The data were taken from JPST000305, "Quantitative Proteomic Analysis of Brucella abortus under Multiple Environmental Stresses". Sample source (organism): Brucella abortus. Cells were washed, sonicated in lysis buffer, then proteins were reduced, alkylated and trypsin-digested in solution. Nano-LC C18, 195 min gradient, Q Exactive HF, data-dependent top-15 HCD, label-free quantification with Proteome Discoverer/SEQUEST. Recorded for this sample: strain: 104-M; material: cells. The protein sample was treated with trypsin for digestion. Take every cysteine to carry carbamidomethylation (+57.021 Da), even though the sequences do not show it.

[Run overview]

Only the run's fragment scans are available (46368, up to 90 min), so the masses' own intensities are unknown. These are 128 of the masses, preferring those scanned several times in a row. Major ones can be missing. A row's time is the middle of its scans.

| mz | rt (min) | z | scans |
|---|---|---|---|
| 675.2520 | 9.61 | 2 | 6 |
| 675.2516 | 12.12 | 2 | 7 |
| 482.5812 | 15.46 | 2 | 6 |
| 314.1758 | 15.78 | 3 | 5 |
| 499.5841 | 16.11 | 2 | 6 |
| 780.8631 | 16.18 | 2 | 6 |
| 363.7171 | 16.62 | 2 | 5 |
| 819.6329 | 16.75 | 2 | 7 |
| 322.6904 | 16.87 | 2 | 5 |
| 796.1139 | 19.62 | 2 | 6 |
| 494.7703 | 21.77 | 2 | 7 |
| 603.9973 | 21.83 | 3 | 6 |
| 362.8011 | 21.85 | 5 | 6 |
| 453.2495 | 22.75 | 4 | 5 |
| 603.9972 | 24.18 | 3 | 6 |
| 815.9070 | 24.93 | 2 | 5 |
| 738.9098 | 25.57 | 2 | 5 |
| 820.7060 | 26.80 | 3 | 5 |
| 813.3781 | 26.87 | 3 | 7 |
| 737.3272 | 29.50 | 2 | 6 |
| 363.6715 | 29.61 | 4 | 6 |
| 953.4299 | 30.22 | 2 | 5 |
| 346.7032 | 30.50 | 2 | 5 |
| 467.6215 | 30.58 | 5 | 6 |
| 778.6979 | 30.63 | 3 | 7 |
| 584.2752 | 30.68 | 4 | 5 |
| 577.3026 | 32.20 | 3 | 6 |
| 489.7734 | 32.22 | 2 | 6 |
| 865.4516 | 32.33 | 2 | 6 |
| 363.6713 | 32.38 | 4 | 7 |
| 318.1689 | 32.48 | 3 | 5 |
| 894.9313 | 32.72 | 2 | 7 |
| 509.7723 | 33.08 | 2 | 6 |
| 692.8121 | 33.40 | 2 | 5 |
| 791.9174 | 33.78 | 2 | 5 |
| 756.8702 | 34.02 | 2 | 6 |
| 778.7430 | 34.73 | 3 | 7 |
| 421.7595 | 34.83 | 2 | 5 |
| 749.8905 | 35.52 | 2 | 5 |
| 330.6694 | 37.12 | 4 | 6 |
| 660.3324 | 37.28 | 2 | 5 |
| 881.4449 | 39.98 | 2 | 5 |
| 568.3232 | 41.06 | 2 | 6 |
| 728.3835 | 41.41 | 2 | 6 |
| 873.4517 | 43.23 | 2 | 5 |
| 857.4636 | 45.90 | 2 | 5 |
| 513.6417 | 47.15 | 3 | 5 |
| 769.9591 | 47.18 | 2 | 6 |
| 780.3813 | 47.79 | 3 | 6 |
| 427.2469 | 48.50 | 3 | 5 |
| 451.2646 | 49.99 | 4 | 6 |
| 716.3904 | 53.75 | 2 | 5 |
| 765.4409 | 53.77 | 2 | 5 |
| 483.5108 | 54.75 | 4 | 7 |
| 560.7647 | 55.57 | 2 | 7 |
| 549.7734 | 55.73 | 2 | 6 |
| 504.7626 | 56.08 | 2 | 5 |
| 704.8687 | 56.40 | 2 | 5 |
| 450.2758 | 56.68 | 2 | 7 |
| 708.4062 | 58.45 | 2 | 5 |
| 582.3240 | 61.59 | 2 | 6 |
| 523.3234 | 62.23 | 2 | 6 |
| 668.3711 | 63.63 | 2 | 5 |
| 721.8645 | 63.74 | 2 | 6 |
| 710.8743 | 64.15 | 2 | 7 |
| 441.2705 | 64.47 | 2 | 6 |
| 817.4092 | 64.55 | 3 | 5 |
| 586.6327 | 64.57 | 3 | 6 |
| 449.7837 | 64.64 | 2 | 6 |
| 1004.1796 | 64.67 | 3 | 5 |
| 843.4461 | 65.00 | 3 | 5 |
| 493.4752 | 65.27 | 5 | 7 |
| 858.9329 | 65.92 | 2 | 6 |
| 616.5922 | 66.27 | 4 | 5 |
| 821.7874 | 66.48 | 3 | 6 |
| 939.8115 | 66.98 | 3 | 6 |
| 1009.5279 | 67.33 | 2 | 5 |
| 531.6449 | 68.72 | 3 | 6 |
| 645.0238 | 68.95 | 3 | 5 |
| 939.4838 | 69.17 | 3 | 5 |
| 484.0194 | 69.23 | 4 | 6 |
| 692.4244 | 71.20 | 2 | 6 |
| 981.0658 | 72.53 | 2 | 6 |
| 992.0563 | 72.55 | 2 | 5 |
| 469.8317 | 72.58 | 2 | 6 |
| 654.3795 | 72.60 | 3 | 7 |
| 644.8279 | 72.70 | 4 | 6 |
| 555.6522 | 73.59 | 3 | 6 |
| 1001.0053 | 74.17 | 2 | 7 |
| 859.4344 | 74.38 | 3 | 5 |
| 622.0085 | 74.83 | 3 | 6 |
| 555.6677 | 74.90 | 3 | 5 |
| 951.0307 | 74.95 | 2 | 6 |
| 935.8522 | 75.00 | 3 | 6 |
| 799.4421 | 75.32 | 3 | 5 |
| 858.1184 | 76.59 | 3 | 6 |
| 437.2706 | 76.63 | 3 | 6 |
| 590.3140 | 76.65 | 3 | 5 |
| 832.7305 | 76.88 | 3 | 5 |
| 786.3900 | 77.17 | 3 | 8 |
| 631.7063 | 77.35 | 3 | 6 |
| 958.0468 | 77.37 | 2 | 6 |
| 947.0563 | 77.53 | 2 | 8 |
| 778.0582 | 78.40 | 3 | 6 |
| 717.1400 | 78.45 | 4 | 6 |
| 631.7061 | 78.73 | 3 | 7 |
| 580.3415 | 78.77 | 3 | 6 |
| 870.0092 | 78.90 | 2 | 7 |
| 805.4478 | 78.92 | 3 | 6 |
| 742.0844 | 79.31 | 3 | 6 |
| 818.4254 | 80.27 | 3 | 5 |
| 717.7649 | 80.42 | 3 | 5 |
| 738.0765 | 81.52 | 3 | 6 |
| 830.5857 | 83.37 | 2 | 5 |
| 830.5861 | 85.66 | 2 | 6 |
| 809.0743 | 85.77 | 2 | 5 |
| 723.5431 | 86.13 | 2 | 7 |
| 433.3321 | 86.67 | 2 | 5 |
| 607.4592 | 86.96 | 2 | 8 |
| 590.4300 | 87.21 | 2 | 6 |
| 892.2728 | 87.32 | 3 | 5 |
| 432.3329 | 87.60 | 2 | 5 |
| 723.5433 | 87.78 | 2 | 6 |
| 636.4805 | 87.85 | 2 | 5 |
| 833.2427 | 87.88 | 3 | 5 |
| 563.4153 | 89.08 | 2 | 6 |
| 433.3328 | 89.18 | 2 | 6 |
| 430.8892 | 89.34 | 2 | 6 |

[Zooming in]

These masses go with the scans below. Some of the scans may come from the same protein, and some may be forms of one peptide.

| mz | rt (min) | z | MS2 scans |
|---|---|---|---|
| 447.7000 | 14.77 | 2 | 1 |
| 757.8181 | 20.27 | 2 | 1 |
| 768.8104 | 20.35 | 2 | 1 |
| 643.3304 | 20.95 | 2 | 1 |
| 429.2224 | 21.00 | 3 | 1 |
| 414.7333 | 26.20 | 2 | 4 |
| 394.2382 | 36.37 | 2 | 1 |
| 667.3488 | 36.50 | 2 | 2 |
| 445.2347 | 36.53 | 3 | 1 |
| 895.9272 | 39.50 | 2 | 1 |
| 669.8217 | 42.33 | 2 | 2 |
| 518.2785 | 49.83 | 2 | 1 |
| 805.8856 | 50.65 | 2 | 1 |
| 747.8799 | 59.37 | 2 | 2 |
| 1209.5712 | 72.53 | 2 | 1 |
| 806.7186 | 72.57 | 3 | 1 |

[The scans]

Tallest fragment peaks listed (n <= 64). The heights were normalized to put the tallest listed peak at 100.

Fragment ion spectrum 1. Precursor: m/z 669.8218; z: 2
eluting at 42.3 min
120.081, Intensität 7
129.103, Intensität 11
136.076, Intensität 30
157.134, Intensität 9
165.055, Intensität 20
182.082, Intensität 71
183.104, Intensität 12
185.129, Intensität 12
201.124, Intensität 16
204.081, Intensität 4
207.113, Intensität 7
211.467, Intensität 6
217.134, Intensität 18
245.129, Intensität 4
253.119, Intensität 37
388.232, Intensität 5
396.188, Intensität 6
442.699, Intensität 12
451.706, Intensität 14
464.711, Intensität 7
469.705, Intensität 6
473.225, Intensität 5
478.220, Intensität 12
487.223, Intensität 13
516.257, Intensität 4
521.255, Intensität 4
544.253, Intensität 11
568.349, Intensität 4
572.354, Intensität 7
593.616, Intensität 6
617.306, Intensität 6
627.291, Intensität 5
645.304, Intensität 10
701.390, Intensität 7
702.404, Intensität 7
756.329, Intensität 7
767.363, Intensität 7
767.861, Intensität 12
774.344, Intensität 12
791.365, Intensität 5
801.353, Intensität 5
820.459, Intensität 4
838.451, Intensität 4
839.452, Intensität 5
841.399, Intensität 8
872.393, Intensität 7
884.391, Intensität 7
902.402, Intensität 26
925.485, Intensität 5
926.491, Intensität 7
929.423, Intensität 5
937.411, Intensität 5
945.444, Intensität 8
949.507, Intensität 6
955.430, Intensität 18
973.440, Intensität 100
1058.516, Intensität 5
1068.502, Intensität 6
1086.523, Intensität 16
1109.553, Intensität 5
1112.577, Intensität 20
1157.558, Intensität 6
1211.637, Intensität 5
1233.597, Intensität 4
Proposed sequence: no confident match
A peptide near this m/z would explain some peaks: EVPFGQDGSYSHEAIVNR, charge 3, m/z 668.99; its peaks: 388.232 = y3 | 572.354 = y5 | 701.390 = y6 | 838.451 = y7 | 925.485 = y8

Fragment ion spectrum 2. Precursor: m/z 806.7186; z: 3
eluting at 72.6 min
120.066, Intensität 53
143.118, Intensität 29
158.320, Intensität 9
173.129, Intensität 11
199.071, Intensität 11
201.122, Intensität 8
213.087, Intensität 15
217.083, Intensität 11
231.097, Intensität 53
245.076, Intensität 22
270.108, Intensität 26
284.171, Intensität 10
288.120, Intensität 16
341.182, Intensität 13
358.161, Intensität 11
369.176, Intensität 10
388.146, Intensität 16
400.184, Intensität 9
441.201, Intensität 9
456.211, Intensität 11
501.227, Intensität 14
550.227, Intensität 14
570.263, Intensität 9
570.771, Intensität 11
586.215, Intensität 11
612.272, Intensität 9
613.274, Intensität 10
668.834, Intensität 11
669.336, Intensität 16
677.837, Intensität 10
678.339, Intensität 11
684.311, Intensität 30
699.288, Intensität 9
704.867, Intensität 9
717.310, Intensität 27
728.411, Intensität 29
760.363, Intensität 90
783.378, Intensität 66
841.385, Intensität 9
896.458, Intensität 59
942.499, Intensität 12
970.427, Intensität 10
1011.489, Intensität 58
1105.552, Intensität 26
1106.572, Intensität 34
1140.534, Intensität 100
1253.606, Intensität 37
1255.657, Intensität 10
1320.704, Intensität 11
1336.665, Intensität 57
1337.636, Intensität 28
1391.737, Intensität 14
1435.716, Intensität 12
Proposed sequence: AVDFHNVIDELTVSETGDNLET (90%)
Peak identities:
120.066, Intensität 53 "y1"
143.118, Intensität 29 "a2"
158.320, Intensität 9 "?"
173.129, Intensität 11 "int(TV-CO)"
199.071, Intensität 11 "int(SE-H2O)"
201.122, Intensität 8 "int(TV)"
213.087, Intensität 15 "?"
217.083, Intensität 11 "int(SE)"
231.097, Intensität 53 "y2-H2O"
245.076, Intensität 22 "int(DE)"
270.108, Intensität 26 "int(ETG-H2O)"
284.171, Intensität 10 "?"
288.120, Intensität 16 "int(ETG)"
341.182, Intensität 13 "?"
358.161, Intensität 11 "int(IDE)"
369.176, Intensität 10 "?"
388.146, Intensität 16 "int(TGDN)"
400.184, Intensität 9 "int(GDNL)"
441.201, Intensität 9 "?"
456.211, Intensität 11 "?"
501.227, Intensität 14 "?"
550.227, Intensität 14 "?"
570.263, Intensität 9 "b5"
570.771, Intensität 11 "b10 2+"
586.215, Intensität 11 "?"
612.272, Intensität 9 "?"
613.274, Intensität 10 "?"
668.834, Intensität 11 "b12-H2O 2+"
669.336, Intensität 16 "b12-H2O 2+ 13C"
677.837, Intensität 10 "b12 2+"
678.339, Intensität 11 "b12 2+ 13C"
684.311, Intensität 30 "b6"
699.288, Intensität 9 "?"
704.867, Intensität 9 "?"
717.310, Intensität 27 "?"
728.411, Intensität 29 "?"
760.363, Intensität 90 "?"
783.378, Intensität 66 "b7"
841.385, Intensität 9 "?"
896.458, Intensität 59 "b8"
942.499, Intensität 12 "?"
970.427, Intensität 10 "?"
1011.489, Intensität 58 "b9"
1105.552, Intensität 26 "?"
1106.572, Intensität 34 "?"
1140.534, Intensität 100 "b10"
1253.606, Intensität 37 "b11"
1255.657, Intensität 10 "?"
1320.704, Intensität 11 "?"
1336.665, Intensität 57 "b12-H2O"
1337.636, Intensität 28 "b12-NH3"
1391.737, Intensität 14 "?"
1435.716, Intensität 12 "b13-H2O"

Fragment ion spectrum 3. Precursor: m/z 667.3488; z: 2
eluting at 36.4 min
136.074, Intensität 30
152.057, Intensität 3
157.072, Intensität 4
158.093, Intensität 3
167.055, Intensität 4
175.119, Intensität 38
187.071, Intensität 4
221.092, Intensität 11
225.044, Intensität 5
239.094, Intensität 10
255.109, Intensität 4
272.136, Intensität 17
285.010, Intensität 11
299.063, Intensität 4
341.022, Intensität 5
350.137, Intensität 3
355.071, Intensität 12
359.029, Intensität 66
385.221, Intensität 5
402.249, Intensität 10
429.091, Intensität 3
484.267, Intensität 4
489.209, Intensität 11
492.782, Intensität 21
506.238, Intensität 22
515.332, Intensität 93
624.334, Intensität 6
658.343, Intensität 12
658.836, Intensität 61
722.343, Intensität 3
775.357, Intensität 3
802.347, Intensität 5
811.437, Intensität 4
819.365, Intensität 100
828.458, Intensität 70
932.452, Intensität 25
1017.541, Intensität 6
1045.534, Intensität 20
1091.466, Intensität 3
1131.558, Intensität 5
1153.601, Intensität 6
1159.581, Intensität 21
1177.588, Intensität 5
Proposed sequence: YGERPTDILNR (99%)
Peak identities:
136.074, Intensität 30 "imm(Y)"
152.057, Intensität 3 "?"
157.072, Intensität 4 "?"
158.093, Intensität 3 "y1-NH3"
167.055, Intensität 4 "?"
175.119, Intensität 38 "y1"
187.071, Intensität 4 "int(GE)"
221.092, Intensität 11 "b2"
225.044, Intensität 5 "?"
239.094, Intensität 10 "?"
255.109, Intensität 4 "?"
272.136, Intensität 17 "y2-NH3"
285.010, Intensität 11 "?"
299.063, Intensität 4 "?"
341.022, Intensität 5 "?"
350.137, Intensität 3 "b3"
355.071, Intensität 12 "?"
359.029, Intensität 66 "?"
385.221, Intensität 5 "y3-NH3"
402.249, Intensität 10 "y3"
429.091, Intensität 3 "?"
484.267, Intensität 4 "y8-NH3 2+"
489.209, Intensität 11 "b4-NH3"
492.782, Intensität 21 "y8 2+"
506.238, Intensität 22 "b4"
515.332, Intensität 93 "y4"
624.334, Intensität 6 "?"
658.343, Intensität 12 "parent-H2O 2+"
658.836, Intensität 61 "parent-NH3 2+"
722.343, Intensität 3 "?"
775.357, Intensität 3 "?"
802.347, Intensität 5 "b7-NH3"
811.437, Intensität 4 "y7-NH3"
819.365, Intensität 100 "b7"
828.458, Intensität 70 "y7"
932.452, Intensität 25 "b8"
1017.541, Intensität 6 "a9"
1045.534, Intensität 20 "b9"
1091.466, Intensität 3 "?"
1131.558, Intensität 5 "?"
1153.601, Intensität 6 "y10-NH3"
1159.581, Intensität 21 "b10"
1177.588, Intensität 5 "?"

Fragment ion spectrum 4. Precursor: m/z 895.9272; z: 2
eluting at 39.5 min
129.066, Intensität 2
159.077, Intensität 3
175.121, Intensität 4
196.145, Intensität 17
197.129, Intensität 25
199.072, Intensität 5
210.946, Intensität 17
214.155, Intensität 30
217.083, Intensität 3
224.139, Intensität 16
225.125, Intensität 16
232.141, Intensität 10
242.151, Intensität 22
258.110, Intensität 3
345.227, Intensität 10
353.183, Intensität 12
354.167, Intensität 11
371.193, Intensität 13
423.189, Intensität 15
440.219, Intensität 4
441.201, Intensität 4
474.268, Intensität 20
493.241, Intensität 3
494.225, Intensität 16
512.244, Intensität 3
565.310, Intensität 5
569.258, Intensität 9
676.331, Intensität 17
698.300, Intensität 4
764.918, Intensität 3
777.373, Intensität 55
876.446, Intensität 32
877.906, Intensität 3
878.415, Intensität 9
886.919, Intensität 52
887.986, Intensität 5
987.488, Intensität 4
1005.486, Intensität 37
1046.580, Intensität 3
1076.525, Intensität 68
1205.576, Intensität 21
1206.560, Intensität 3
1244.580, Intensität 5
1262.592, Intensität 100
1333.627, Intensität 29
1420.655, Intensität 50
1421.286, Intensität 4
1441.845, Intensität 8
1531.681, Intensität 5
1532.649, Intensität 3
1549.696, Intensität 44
Proposed sequence: QLESAGEAEVTSDEIGR (99%)
Peak identities:
129.066, Intensität 2 "int(AG)"
159.077, Intensität 3 "int(SA)"
175.121, Intensität 4 "y1"
196.145, Intensität 17 "?"
197.129, Intensität 25 "?"
199.072, Intensität 5 "int(ES-H2O)"
210.946, Intensität 17 "?"
214.155, Intensität 30 "a2"
217.083, Intensität 3 "int(ES)"
224.139, Intensität 16 "b2-H2O"
225.125, Intensität 16 "b2-NH3"
232.141, Intensität 10 "y2"
242.151, Intensität 22 "b2"
258.110, Intensität 3 "int(AGE)"
345.227, Intensität 10 "y3"
353.183, Intensität 12 "b3-H2O"
354.167, Intensität 11 "b3-NH3"
371.193, Intensität 13 "b3"
423.189, Intensität 15 "?"
440.219, Intensität 4 "b4-H2O"
441.201, Intensität 4 "b4-NH3"
474.268, Intensität 20 "y4"
493.241, Intensität 3 "?"
494.225, Intensität 16 "?"
512.244, Intensität 3 "b5-NH3"
565.310, Intensität 5 "?"
569.258, Intensität 9 "b6-NH3"
676.331, Intensität 17 "y6"
698.300, Intensität 4 "b7-NH3"
764.918, Intensität 3 "?"
777.373, Intensität 55 "y7"
876.446, Intensität 32 "y8"
877.906, Intensität 3 "?"
878.415, Intensität 9 "?"
886.919, Intensität 52 "parent-H2O 2+"
887.986, Intensität 5 "?"
987.488, Intensität 4 "y9-H2O"
1005.486, Intensität 37 "y9"
1046.580, Intensität 3 "?"
1076.525, Intensität 68 "y10"
1205.576, Intensität 21 "y11"
1206.560, Intensität 3 "?"
1244.580, Intensität 5 "y12-H2O"
1262.592, Intensität 100 "y12"
1333.627, Intensität 29 "y13"
1420.655, Intensität 50 "y14"
1421.286, Intensität 4 "?"
1441.845, Intensität 8 "?"
1531.681, Intensität 5 "y15-H2O"
1532.649, Intensität 3 "?"
1549.696, Intensität 44 "y15"

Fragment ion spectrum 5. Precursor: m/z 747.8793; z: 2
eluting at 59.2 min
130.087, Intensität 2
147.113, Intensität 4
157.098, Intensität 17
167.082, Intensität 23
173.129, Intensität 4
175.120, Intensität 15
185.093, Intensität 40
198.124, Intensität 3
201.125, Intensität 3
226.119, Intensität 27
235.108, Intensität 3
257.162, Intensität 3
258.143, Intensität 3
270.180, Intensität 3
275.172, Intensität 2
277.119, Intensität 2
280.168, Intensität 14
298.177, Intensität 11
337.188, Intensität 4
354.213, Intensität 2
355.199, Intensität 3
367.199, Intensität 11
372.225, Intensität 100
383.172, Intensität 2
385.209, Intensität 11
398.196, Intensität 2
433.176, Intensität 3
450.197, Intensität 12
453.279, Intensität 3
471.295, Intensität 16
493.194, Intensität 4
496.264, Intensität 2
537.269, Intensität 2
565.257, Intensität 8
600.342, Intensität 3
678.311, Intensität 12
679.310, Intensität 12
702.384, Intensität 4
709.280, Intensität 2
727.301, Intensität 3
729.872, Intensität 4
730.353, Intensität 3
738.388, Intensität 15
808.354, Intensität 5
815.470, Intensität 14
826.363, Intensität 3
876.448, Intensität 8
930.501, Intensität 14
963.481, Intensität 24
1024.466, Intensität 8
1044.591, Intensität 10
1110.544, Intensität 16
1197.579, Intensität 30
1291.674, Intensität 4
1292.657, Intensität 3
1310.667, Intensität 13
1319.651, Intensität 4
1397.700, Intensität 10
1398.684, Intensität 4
Proposed sequence: no peptide assigned

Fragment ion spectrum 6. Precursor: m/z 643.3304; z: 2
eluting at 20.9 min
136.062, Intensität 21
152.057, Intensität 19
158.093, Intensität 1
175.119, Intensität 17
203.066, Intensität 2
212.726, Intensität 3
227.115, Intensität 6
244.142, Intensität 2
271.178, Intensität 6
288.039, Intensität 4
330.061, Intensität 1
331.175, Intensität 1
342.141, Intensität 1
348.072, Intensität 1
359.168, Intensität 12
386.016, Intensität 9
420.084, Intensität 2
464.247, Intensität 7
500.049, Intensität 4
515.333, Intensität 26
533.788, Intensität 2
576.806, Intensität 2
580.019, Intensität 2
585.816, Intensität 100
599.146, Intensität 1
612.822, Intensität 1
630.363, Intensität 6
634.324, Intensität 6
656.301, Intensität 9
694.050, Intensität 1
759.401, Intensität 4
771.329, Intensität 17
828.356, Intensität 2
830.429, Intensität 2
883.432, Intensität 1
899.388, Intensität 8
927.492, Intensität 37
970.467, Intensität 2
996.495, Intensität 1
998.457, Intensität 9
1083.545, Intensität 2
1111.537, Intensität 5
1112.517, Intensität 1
Proposed sequence: DSRPAEDGAVIR (99%)
Peak identities:
136.062, Intensität 21 "?"
152.057, Intensität 19 "?"
158.093, Intensität 1 "y1-NH3"
175.119, Intensität 17 "y1"
203.066, Intensität 2 "b2"
212.726, Intensität 3 "?"
227.115, Intensität 6 "?"
244.142, Intensität 2 "int(SR)"
271.178, Intensität 6 "y2-NH3"
288.039, Intensität 4 "?"
330.061, Intensität 1 "?"
331.175, Intensität 1 "a3"
342.141, Intensität 1 "b3-NH3"
348.072, Intensität 1 "?"
359.168, Intensität 12 "b3"
386.016, Intensität 9 "?"
420.084, Intensität 2 "?"
464.247, Intensität 7 "y9 2+"
500.049, Intensität 4 "?"
515.333, Intensität 26 "y5"
533.788, Intensität 2 "y10-NH3 2+"
576.806, Intensität 2 "y11-H2O 2+"
580.019, Intensität 2 "?"
585.816, Intensität 100 "y11 2+"
599.146, Intensität 1 "?"
612.822, Intensität 1 "?"
630.363, Intensität 6 "y6"
634.324, Intensität 6 "parent-H2O 2+"
656.301, Intensität 9 "b6"
694.050, Intensität 1 "?"
759.401, Intensität 4 "y7"
771.329, Intensität 17 "b7"
828.356, Intensität 2 "b8"
830.429, Intensität 2 "?"
883.432, Intensität 1 "?"
899.388, Intensität 8 "b9"
927.492, Intensität 37 "y9"
970.467, Intensität 2 "a10"
996.495, Intensität 1 "?"
998.457, Intensität 9 "b10"
1083.545, Intensität 2 "a11"
1111.537, Intensität 5 "b11"
1112.517, Intensität 1 "?"

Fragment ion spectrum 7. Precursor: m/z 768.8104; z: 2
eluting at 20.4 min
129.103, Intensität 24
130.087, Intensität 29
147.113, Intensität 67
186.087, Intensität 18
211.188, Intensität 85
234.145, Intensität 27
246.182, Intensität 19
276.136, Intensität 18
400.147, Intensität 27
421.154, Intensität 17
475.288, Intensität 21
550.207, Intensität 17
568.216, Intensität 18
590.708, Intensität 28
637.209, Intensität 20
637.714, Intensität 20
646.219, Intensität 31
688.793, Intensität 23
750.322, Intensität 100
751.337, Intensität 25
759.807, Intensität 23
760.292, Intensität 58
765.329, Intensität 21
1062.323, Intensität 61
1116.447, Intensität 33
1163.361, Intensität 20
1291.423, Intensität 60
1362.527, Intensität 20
Proposed sequence: CPYCQSEDTQVK and a sodium ion in place of a proton (+21.982 Da), position not fixed by the fragments (90%)
Peak identities:
129.103, Intensität 24 "y1-H2O"
130.087, Intensität 29 "y1-NH3"
147.113, Intensität 67 "y1"
186.087, Intensität 18 "?"
211.188, Intensität 85 "?"
234.145, Intensität 27 "?"
246.182, Intensität 19 "y2"
276.136, Intensität 18 "?"
400.147, Intensität 27 "?"
421.154, Intensität 17 "b3"
475.288, Intensität 21 "y4"
550.207, Intensität 17 "?"
568.216, Intensität 18 "?"
590.708, Intensität 28 "?"
637.209, Intensität 20 "?"
637.714, Intensität 20 "?"
646.219, Intensität 31 "?"
688.793, Intensität 23 "y11 2+"
750.322, Intensität 100 "?"
751.337, Intensität 25 "?"
759.807, Intensität 23 "parent-H2O 2+"
760.292, Intensität 58 "parent-NH3 2+"
765.329, Intensität 21 "?"
1062.323, Intensität 61 "b8"
1116.447, Intensität 33 "y9"
1163.361, Intensität 20 "b9"
1291.423, Intensität 60 "b10"
1362.527, Intensität 20 "?"

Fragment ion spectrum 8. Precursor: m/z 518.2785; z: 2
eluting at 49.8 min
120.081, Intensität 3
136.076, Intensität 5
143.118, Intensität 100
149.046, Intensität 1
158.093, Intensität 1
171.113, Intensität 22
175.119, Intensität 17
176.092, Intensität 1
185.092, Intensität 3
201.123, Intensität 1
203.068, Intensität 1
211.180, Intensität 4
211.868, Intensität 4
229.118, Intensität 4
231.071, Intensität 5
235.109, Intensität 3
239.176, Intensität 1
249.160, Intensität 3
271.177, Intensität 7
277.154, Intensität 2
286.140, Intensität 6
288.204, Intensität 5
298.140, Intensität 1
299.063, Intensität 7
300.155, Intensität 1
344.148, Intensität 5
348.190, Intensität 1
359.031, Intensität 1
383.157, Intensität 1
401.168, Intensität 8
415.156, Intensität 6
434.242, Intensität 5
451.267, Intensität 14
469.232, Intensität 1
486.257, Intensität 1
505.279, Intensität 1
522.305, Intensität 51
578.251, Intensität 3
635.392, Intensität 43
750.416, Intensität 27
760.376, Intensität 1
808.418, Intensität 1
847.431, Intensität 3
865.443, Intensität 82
Proposed sequence: GIDDIAYIR (99%)
Peak identities:
120.081, Intensität 3 "?"
136.076, Intensität 5 "imm(Y)"
143.118, Intensität 100 "a2"
149.046, Intensität 1 "?"
158.093, Intensität 1 "y1-NH3"
171.113, Intensität 22 "b2"
175.119, Intensität 17 "y1"
176.092, Intensität 1 "?"
185.092, Intensität 3 "?"
201.123, Intensität 1 "int(ID-CO)"
203.068, Intensität 1 "?"
211.180, Intensität 4 "?"
211.868, Intensität 4 "?"
229.118, Intensität 4 "int(ID)"
231.071, Intensität 5 "?"
235.109, Intensität 3 "int(AY)"
239.176, Intensität 1 "?"
249.160, Intensität 3 "int(YI-CO)"
271.177, Intensität 7 "y2-NH3"
277.154, Intensität 2 "int(YI)"
286.140, Intensität 6 "b3"
288.204, Intensität 5 "y2"
298.140, Intensität 1 "?"
299.063, Intensität 7 "?"
300.155, Intensität 1 "int(DIA)"
344.148, Intensität 5 "int(IDD)"
348.190, Intensität 1 "int(IAY)"
359.031, Intensität 1 "?"
383.157, Intensität 1 "b4-H2O"
401.168, Intensität 8 "b4"
415.156, Intensität 6 "?"
434.242, Intensität 5 "y3-NH3"
451.267, Intensität 14 "y3"
469.232, Intensität 1 "?"
486.257, Intensität 1 "?"
505.279, Intensität 1 "y4-NH3"
522.305, Intensität 51 "y4"
578.251, Intensität 3 "?"
635.392, Intensität 43 "y5"
750.416, Intensität 27 "y6"
760.376, Intensität 1 "?"
808.418, Intensität 1 "?"
847.431, Intensität 3 "y7-H2O"
865.443, Intensität 82 "y7"

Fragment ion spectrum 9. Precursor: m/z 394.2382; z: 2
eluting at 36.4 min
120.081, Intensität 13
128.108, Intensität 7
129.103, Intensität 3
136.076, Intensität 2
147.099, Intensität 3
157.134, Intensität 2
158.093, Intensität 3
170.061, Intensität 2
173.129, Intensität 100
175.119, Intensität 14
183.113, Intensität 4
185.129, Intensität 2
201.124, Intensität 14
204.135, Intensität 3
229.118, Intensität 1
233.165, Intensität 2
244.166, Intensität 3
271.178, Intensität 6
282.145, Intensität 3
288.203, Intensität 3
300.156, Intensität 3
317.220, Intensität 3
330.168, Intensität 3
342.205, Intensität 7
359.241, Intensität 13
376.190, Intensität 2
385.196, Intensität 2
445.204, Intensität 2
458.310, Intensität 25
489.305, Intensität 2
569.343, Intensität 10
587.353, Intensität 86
Proposed sequence: SIEVALR (99%)
Peak identities:
120.081, Intensität 13 "?"
128.108, Intensität 7 "?"
129.103, Intensität 3 "?"
136.076, Intensität 2 "?"
147.099, Intensität 3 "?"
157.134, Intensität 2 "int(AL-CO)"
158.093, Intensität 3 "y1-NH3"
170.061, Intensität 2 "?"
173.129, Intensität 100 "a2"
175.119, Intensität 14 "y1"
183.113, Intensität 4 "b2-H2O"
185.129, Intensität 2 "int(AL)"
201.124, Intensität 14 "b2"
204.135, Intensität 3 "?"
229.118, Intensität 1 "int(EV)"
233.165, Intensität 2 "?"
244.166, Intensität 3 "?"
271.178, Intensität 6 "y2-NH3"
282.145, Intensität 3 "int(EVA-H2O)"
288.203, Intensität 3 "y2"
300.156, Intensität 3 "int(EVA)"
317.220, Intensität 3 "?"
330.168, Intensität 3 "b3"
342.205, Intensität 7 "y6-NH3 2+"
359.241, Intensität 13 "y3"
376.190, Intensität 2 "?"
385.196, Intensität 2 "?"
445.204, Intensität 2 "?"
458.310, Intensität 25 "y4"
489.305, Intensität 2 "?"
569.343, Intensität 10 "y5-H2O"
587.353, Intensität 86 "y5"

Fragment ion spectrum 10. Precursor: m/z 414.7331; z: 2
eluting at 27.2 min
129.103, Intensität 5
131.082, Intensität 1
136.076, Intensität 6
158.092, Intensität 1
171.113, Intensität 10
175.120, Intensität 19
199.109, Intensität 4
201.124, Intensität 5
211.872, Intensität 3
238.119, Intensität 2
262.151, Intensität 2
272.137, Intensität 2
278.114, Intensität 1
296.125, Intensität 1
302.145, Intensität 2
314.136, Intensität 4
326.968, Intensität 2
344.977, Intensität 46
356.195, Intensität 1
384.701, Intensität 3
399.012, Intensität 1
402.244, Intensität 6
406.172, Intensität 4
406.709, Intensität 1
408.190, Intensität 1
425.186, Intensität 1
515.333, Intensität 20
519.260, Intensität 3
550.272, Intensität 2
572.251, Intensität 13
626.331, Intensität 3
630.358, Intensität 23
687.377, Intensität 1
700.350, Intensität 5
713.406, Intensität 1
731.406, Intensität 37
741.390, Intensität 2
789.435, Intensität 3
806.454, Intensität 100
Against scan 3, the neutral mass is about 505.23 Da lighter. Recurring here: that scan's y1, y3 and y4. Moved by the same mass: scan 3's b7 to 314.136 (b3 here).
Proposed sequence: PTDILNR (99%)
Peak identities:
129.103, Intensität 5 "?"
131.082, Intensität 1 "?"
136.076, Intensität 6 "?"
158.092, Intensität 1 "y1-NH3"
171.113, Intensität 10 "a2"
175.120, Intensität 19 "y1"
199.109, Intensität 4 "b2"
201.124, Intensität 5 "?"
211.872, Intensität 3 "?"
238.119, Intensität 2 "?"
262.151, Intensität 2 "?"
272.137, Intensität 2 "y2-NH3"
278.114, Intensität 1 "?"
296.125, Intensität 1 "b3-H2O"
302.145, Intensität 2 "?"
314.136, Intensität 4 "b3"
326.968, Intensität 2 "?"
344.977, Intensität 46 "?"
356.195, Intensität 1 "?"
384.701, Intensität 3 "?"
399.012, Intensität 1 "?"
402.244, Intensität 6 "y3"
406.172, Intensität 4 "?"
406.709, Intensität 1 "?"
408.190, Intensität 1 "?"
425.186, Intensität 1 "?"
515.333, Intensität 20 "y4"
519.260, Intensität 3 "?"
550.272, Intensität 2 "?"
572.251, Intensität 13 "?"
626.331, Intensität 3 "?"
630.358, Intensität 23 "y5"
687.377, Intensität 1 "?"
700.350, Intensität 5 "?"
713.406, Intensität 1 "?"
731.406, Intensität 37 "y6"
741.390, Intensität 2 "?"
789.435, Intensität 3 "?"
806.454, Intensität 100 "?"

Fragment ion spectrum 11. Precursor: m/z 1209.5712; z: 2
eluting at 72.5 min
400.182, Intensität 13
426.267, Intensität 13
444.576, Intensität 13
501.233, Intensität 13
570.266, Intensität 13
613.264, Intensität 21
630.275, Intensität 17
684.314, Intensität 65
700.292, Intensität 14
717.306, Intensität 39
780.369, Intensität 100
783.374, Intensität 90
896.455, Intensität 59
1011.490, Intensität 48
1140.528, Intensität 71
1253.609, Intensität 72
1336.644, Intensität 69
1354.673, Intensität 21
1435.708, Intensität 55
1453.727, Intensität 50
The same neutral mass as scan 2, at another charge and at about the same time. The peaks in common include that scan's b5, b6, b7, b8, b9, b10 and b11.
Proposed sequence: AVDFHNVIDELTVSETGDNLET (90%)
Peak identities:
400.182, Intensität 13 "int(GDNL)"
426.267, Intensität 13 "?"
444.576, Intensität 13 "?"
501.233, Intensität 13 "?"
570.266, Intensität 13 "b5"
613.264, Intensität 21 "?"
630.275, Intensität 17 "y6-H2O"
684.314, Intensität 65 "b6"
700.292, Intensität 14 "?"
717.306, Intensität 39 "?"
780.369, Intensität 100 "?"
783.374, Intensität 90 "b7"
896.455, Intensität 59 "b8"
1011.490, Intensität 48 "b9"
1140.528, Intensität 71 "b10"
1253.609, Intensität 72 "b11"
1336.644, Intensität 69 "b12-H2O"
1354.673, Intensität 21 "b12"
1435.708, Intensität 55 "b13-H2O"
1453.727, Intensität 50 "b13"

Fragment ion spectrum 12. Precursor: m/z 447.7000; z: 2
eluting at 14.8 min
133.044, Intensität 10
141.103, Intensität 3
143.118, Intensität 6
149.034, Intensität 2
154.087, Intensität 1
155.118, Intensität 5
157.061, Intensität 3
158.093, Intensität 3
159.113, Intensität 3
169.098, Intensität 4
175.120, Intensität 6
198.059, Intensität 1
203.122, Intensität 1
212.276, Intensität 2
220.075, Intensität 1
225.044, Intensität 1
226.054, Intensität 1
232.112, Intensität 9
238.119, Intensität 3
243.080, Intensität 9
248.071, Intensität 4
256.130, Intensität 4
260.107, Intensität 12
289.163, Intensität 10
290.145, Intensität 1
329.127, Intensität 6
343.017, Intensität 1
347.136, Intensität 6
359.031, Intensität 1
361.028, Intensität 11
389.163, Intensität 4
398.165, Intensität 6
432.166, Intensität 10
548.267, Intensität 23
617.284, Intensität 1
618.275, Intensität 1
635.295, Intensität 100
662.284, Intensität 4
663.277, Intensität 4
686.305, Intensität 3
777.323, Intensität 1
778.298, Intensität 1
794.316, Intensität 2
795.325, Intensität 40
Proposed sequence: VCSVCGGR (99%)
Peak identities:
133.044, Intensität 10 "imm(C(cam))"
141.103, Intensität 3 "?"
143.118, Intensität 6 "?"
149.034, Intensität 2 "?"
154.087, Intensität 1 "?"
155.118, Intensität 5 "?"
157.061, Intensität 3 "?"
158.093, Intensität 3 "y1-NH3"
159.113, Intensität 3 "?"
169.098, Intensität 4 "?"
175.120, Intensität 6 "y1"
198.059, Intensität 1 "?"
203.122, Intensität 1 "?"
212.276, Intensität 2 "?"
220.075, Intensität 1 "int(CS-CO)"
225.044, Intensität 1 "?"
226.054, Intensität 1 "?"
232.112, Intensität 9 "a2"
238.119, Intensität 3 "?"
243.080, Intensität 9 "?"
248.071, Intensität 4 "int(CS)"
256.130, Intensität 4 "?"
260.107, Intensität 12 "b2"
289.163, Intensität 10 "y3"
290.145, Intensität 1 "?"
329.127, Intensität 6 "b3-H2O"
343.017, Intensität 1 "?"
347.136, Intensität 6 "b3"
359.031, Intensität 1 "?"
361.028, Intensität 11 "?"
389.163, Intensität 4 "y7-H2O 2+"
398.165, Intensität 6 "y7 2+"
432.166, Intensität 10 "y4-NH3"
548.267, Intensität 23 "y5"
617.284, Intensität 1 "y6-H2O"
618.275, Intensität 1 "?"
635.295, Intensität 100 "y6"
662.284, Intensität 4 "?"
663.277, Intensität 4 "?"
686.305, Intensität 3 "?"
777.323, Intensität 1 "?"
778.298, Intensität 1 "y7-NH3"
794.316, Intensität 2 "?"
795.325, Intensität 40 "y7"

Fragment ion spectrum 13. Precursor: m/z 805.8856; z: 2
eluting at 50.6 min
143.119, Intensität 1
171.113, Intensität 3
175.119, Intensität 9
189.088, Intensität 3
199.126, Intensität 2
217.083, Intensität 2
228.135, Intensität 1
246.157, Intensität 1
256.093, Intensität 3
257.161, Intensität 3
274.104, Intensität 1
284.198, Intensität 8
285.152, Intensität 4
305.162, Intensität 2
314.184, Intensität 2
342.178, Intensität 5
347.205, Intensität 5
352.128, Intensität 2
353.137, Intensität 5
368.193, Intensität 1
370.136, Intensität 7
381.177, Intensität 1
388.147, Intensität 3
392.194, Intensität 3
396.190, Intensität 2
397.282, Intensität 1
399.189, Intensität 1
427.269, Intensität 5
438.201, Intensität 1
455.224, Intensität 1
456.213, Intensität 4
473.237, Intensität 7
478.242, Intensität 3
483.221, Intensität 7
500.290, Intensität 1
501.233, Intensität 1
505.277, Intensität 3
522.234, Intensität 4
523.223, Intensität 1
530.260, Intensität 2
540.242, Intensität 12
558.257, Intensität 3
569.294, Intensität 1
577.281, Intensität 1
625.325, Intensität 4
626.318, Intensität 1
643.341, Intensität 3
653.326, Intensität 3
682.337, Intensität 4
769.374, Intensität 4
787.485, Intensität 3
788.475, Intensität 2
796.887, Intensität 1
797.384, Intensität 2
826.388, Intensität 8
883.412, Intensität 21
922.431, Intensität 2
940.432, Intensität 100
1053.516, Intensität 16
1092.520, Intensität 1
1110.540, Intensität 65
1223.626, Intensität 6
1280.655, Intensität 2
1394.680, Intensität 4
Proposed sequence: SEGGGLGIGGGSGFMTAR (99%)
Peak identities:
143.119, Intensität 1 "int(GL-CO)"
171.113, Intensität 3 "int(GL)"
175.119, Intensität 9 "y1"
189.088, Intensität 3 "a2"
199.126, Intensität 2 "?"
217.083, Intensität 2 "b2"
228.135, Intensität 1 "int(GGL)"
246.157, Intensität 1 "y2"
256.093, Intensität 3 "b3-H2O"
257.161, Intensität 3 "?"
274.104, Intensität 1 "b3"
284.198, Intensität 8 "int(LGI)"
285.152, Intensität 4 "?"
305.162, Intensität 2 "?"
314.184, Intensität 2 "?"
342.178, Intensität 5 "?"
347.205, Intensität 5 "y3"
352.128, Intensität 2 "?"
353.137, Intensität 5 "?"
368.193, Intensität 1 "?"
370.136, Intensität 7 "b5-H2O"
381.177, Intensität 1 "?"
388.147, Intensität 3 "b5"
392.194, Intensität 3 "?"
396.190, Intensität 2 "?"
397.282, Intensität 1 "?"
399.189, Intensität 1 "?"
427.269, Intensität 5 "?"
438.201, Intensität 1 "?"
455.224, Intensität 1 "?"
456.213, Intensität 4 "?"
473.237, Intensität 7 "a6"
478.242, Intensität 3 "y4"
483.221, Intensität 7 "b6-H2O"
500.290, Intensität 1 "?"
501.233, Intensität 1 "b6"
505.277, Intensität 3 "?"
522.234, Intensität 4 "?"
523.223, Intensität 1 "?"
530.260, Intensität 2 "a7"
540.242, Intensität 12 "b7-H2O"
558.257, Intensität 3 "b7"
569.294, Intensität 1 "?"
577.281, Intensität 1 "?"
625.325, Intensität 4 "?"
626.318, Intensität 1 "?"
643.341, Intensität 3 "?"
653.326, Intensität 3 "b8-H2O"
682.337, Intensität 4 "y6"
769.374, Intensität 4 "y7"
787.485, Intensität 3 "?"
788.475, Intensität 2 "?"
796.887, Intensität 1 "parent-H2O 2+"
797.384, Intensität 2 "parent-H2O 2+ 13C"
826.388, Intensität 8 "y8"
883.412, Intensität 21 "y9"
922.431, Intensität 2 "y10-H2O"
940.432, Intensität 100 "y10"
1053.516, Intensität 16 "y11"
1092.520, Intensität 1 "y12-H2O"
1110.540, Intensität 65 "y12"
1223.626, Intensität 6 "y13"
1280.655, Intensität 2 "y14"
1394.680, Intensität 4 "y16"

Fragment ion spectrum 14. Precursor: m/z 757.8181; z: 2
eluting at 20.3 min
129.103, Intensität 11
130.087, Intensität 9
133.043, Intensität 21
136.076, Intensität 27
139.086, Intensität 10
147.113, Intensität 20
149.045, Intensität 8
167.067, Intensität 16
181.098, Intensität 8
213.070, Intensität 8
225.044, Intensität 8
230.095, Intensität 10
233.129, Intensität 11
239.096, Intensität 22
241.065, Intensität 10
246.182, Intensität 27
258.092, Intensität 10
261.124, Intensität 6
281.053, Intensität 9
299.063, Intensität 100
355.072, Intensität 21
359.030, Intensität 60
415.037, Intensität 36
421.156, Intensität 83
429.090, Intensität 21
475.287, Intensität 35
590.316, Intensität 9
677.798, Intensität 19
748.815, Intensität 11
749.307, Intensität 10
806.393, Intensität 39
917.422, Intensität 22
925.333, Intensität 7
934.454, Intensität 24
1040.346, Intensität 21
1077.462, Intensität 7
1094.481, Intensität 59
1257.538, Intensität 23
Compared with scan 7, this peptide measures about 21.98 Da lighter. Shared peaks include that scan's b3, y1, y2 and y4. Moved by the same mass, divided by the ion's charge: that scan's b8 to 1040.346, y9 to 1094.481, y11 2+ to 677.798.
Proposed sequence: CPYCQSEDTQVK (99%)
Peak identities:
129.103, Intensität 11 "y1-H2O"
130.087, Intensität 9 "y1-NH3"
133.043, Intensität 21 "a1"
136.076, Intensität 27 "imm(Y)"
139.086, Intensität 10 "?"
147.113, Intensität 20 "y1"
149.045, Intensität 8 "?"
167.067, Intensität 16 "?"
181.098, Intensität 8 "?"
213.070, Intensität 8 "?"
225.044, Intensität 8 "?"
230.095, Intensität 10 "a2"
233.129, Intensität 11 "int(PY-CO)"
239.096, Intensität 22 "?"
241.065, Intensität 10 "?"
246.182, Intensität 27 "y2"
258.092, Intensität 10 "b2"
261.124, Intensität 6 "int(PY)"
281.053, Intensität 9 "?"
299.063, Intensität 100 "?"
355.072, Intensität 21 "?"
359.030, Intensität 60 "?"
415.037, Intensität 36 "?"
421.156, Intensität 83 "b3"
429.090, Intensität 21 "?"
475.287, Intensität 35 "y4"
590.316, Intensität 9 "y5"
677.798, Intensität 19 "y11 2+"
748.815, Intensität 11 "parent-H2O 2+"
749.307, Intensität 10 "parent-NH3 2+"
806.393, Intensität 39 "y7"
917.422, Intensität 22 "y8-NH3"
925.333, Intensität 7 "b7"
934.454, Intensität 24 "y8"
1040.346, Intensität 21 "b8"
1077.462, Intensität 7 "y9-NH3"
1094.481, Intensität 59 "y9"
1257.538, Intensität 23 "y10"

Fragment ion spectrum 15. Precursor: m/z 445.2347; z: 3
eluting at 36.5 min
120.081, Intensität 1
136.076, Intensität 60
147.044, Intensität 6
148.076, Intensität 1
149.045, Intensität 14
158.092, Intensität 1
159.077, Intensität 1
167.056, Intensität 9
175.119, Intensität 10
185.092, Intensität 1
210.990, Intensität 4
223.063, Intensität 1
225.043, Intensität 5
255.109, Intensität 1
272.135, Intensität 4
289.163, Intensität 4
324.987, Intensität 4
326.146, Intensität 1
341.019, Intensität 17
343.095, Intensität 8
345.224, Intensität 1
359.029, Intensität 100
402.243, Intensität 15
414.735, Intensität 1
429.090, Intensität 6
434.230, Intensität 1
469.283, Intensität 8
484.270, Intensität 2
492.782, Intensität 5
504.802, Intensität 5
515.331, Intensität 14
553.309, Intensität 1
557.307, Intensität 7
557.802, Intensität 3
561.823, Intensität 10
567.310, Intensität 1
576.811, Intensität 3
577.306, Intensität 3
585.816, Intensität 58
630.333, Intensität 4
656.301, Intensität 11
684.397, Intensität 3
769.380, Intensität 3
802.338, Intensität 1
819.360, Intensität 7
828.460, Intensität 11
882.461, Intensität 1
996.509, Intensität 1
Same neutral mass as scan 3, in a different charge state and at about the same time. Recurring here: that scan's b7, y1, y3, y4, y7 and y8 2+.
Proposed sequence: YGERPTDILNR (99%)
Peak identities:
120.081, Intensität 1 "?"
136.076, Intensität 60 "imm(Y)"
147.044, Intensität 6 "?"
148.076, Intensität 1 "?"
149.045, Intensität 14 "?"
158.092, Intensität 1 "y1-NH3"
159.077, Intensität 1 "?"
167.056, Intensität 9 "?"
175.119, Intensität 10 "y1"
185.092, Intensität 1 "?"
210.990, Intensität 4 "?"
223.063, Intensität 1 "?"
225.043, Intensität 5 "?"
255.109, Intensität 1 "?"
272.135, Intensität 4 "y2-NH3"
289.163, Intensität 4 "y2"
324.987, Intensität 4 "?"
326.146, Intensität 1 "?"
341.019, Intensität 17 "?"
343.095, Intensität 8 "?"
345.224, Intensität 1 "?"
359.029, Intensität 100 "?"
402.243, Intensität 15 "y3"
414.735, Intensität 1 "y7 2+"
429.090, Intensität 6 "?"
434.230, Intensität 1 "?"
469.283, Intensität 8 "?"
484.270, Intensität 2 "y8-NH3 2+"
492.782, Intensität 5 "y8 2+"
504.802, Intensität 5 "?"
515.331, Intensität 14 "y4"
553.309, Intensität 1 "?"
557.307, Intensität 7 "y9 2+"
557.802, Intensität 3 "?"
561.823, Intensität 10 "?"
567.310, Intensität 1 "?"
576.811, Intensität 3 "y10-H2O 2+"
577.306, Intensität 3 "y10-NH3 2+"
585.816, Intensität 58 "y10 2+"
630.333, Intensität 4 "?"
656.301, Intensität 11 "?"
684.397, Intensität 3 "?"
769.380, Intensität 3 "?"
802.338, Intensität 1 "b7-NH3"
819.360, Intensität 7 "b7"
828.460, Intensität 11 "y7"
882.461, Intensität 1 "?"
996.509, Intensität 1 "?"

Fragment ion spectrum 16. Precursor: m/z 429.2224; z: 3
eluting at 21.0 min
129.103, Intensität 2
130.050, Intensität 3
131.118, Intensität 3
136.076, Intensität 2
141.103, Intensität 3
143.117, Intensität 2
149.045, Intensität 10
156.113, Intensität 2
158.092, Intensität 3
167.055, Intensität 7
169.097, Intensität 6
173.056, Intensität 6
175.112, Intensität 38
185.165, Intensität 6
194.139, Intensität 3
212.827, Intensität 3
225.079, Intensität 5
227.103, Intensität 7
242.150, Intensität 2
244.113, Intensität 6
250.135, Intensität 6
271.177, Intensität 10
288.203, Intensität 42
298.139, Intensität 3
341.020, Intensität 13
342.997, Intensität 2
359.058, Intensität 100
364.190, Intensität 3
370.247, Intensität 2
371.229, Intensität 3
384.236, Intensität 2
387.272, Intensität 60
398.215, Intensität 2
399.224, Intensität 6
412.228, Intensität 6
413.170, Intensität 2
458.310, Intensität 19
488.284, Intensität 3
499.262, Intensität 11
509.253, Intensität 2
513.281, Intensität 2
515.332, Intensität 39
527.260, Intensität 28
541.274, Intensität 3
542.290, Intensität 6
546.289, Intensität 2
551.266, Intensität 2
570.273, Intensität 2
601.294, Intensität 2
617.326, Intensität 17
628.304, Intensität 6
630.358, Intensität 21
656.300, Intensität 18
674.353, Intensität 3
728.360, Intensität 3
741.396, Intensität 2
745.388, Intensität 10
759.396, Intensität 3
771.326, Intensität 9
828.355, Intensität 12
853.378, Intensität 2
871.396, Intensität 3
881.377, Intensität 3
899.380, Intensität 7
Same neutral mass as scan 6, at another charge and at about the same time. Recurring here: scan 6's b6, b7, b8, b9, y5, y6 and y7.
Proposed sequence: DSRPAEDGAVIR (99%)
Peak identities:
129.103, Intensität 2 "?"
130.050, Intensität 3 "?"
131.118, Intensität 3 "?"
136.076, Intensität 2 "?"
141.103, Intensität 3 "int(PA-CO)"
143.117, Intensität 2 "?"
149.045, Intensität 10 "?"
156.113, Intensität 2 "?"
158.092, Intensität 3 "y1-NH3"
167.055, Intensität 7 "?"
169.097, Intensität 6 "int(PA)"
173.056, Intensität 6 "int(DG)"
175.112, Intensität 38 "?"
185.165, Intensität 6 "?"
194.139, Intensität 3 "y3 2+"
212.827, Intensität 3 "?"
225.079, Intensität 5 "?"
227.103, Intensität 7 "?"
242.150, Intensität 2 "?"
244.113, Intensität 6 "?"
250.135, Intensität 6 "?"
271.177, Intensität 10 "y2-NH3"
288.203, Intensität 42 "y2"
298.139, Intensität 3 "int(PAE)"
341.020, Intensität 13 "?"
342.997, Intensität 2 "?"
359.058, Intensität 100 "?"
364.190, Intensität 3 "?"
370.247, Intensität 2 "y3-NH3"
371.229, Intensität 3 "?"
384.236, Intensität 2 "?"
387.272, Intensität 60 "y3"
398.215, Intensität 2 "?"
399.224, Intensität 6 "?"
412.228, Intensität 6 "int(SRPA)"
413.170, Intensität 2 "int(PAED)"
458.310, Intensität 19 "y4"
488.284, Intensität 3 "?"
499.262, Intensität 11 "a5"
509.253, Intensität 2 "b5-H2O"
513.281, Intensität 2 "?"
515.332, Intensität 39 "y5"
527.260, Intensität 28 "b5"
541.274, Intensität 3 "?"
542.290, Intensität 6 "y10 2+"
546.289, Intensität 2 "?"
551.266, Intensität 2 "?"
570.273, Intensität 2 "?"
601.294, Intensität 2 "?"
617.326, Intensität 17 "?"
628.304, Intensität 6 "a6"
630.358, Intensität 21 "y6"
656.300, Intensität 18 "b6"
674.353, Intensität 3 "?"
728.360, Intensität 3 "?"
741.396, Intensität 2 "y7-H2O"
745.388, Intensität 10 "?"
759.396, Intensität 3 "y7"
771.326, Intensität 9 "b7"
828.355, Intensität 12 "b8"
853.378, Intensität 2 "?"
871.396, Intensität 3 "a9"
881.377, Intensität 3 "b9-H2O"
899.380, Intensität 7 "b9"

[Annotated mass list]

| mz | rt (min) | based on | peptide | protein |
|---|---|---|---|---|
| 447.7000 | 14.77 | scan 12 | VCSVCGGR | nrdR |
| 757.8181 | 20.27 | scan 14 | CPYCQSEDTQVK | nrdR |
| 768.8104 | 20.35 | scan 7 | CPYCQSEDTQVK + a sodium ion in place of a proton (+21.982 Da) (site open) | nrdR |
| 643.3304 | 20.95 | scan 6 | DSRPAEDGAVIR | nrdR |
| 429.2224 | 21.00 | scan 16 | DSRPAEDGAVIR | nrdR |
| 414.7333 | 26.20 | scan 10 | PTDILNR | Protein-export membrane protein SecG (Q57D02) |
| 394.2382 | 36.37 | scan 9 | SIEVALR | nrdR |
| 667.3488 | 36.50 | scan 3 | YGERPTDILNR | Protein-export membrane protein SecG (Q57D02) |
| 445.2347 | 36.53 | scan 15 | YGERPTDILNR | Protein-export membrane protein SecG (Q57D02) |
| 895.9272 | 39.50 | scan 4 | QLESAGEAEVTSDEIGR | nrdR |
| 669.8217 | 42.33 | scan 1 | unlabelled | - |
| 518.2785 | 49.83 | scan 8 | GIDDIAYIR | nrdR |
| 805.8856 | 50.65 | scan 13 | SEGGGLGIGGGSGFMTAR | Protein-export membrane protein SecG (Q57D02) |
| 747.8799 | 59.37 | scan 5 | unlabelled | - |
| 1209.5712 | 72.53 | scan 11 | AVDFHNVIDELTVSETGDNLET | nrdR |
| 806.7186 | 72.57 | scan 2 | AVDFHNVIDELTVSETGDNLET | nrdR |

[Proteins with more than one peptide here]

- Scans 2, 4, 6, 7, 8, 9, 11, 12, 14 and 16: 7 peptides of Transcriptional repressor NrdR (nrdR, Q57DY4). These scans cover residues 3-26, 30-37, 69-75, 94-110, 118-126 and 137-158 of its 158 residues.
- Scans 3, 10, 13 and 15: 3 peptides of Protein-export membrane protein SecG (BruAb1_1143, Q57D02). These scans cover residues 25-42 and 72-82 of its 148 residues.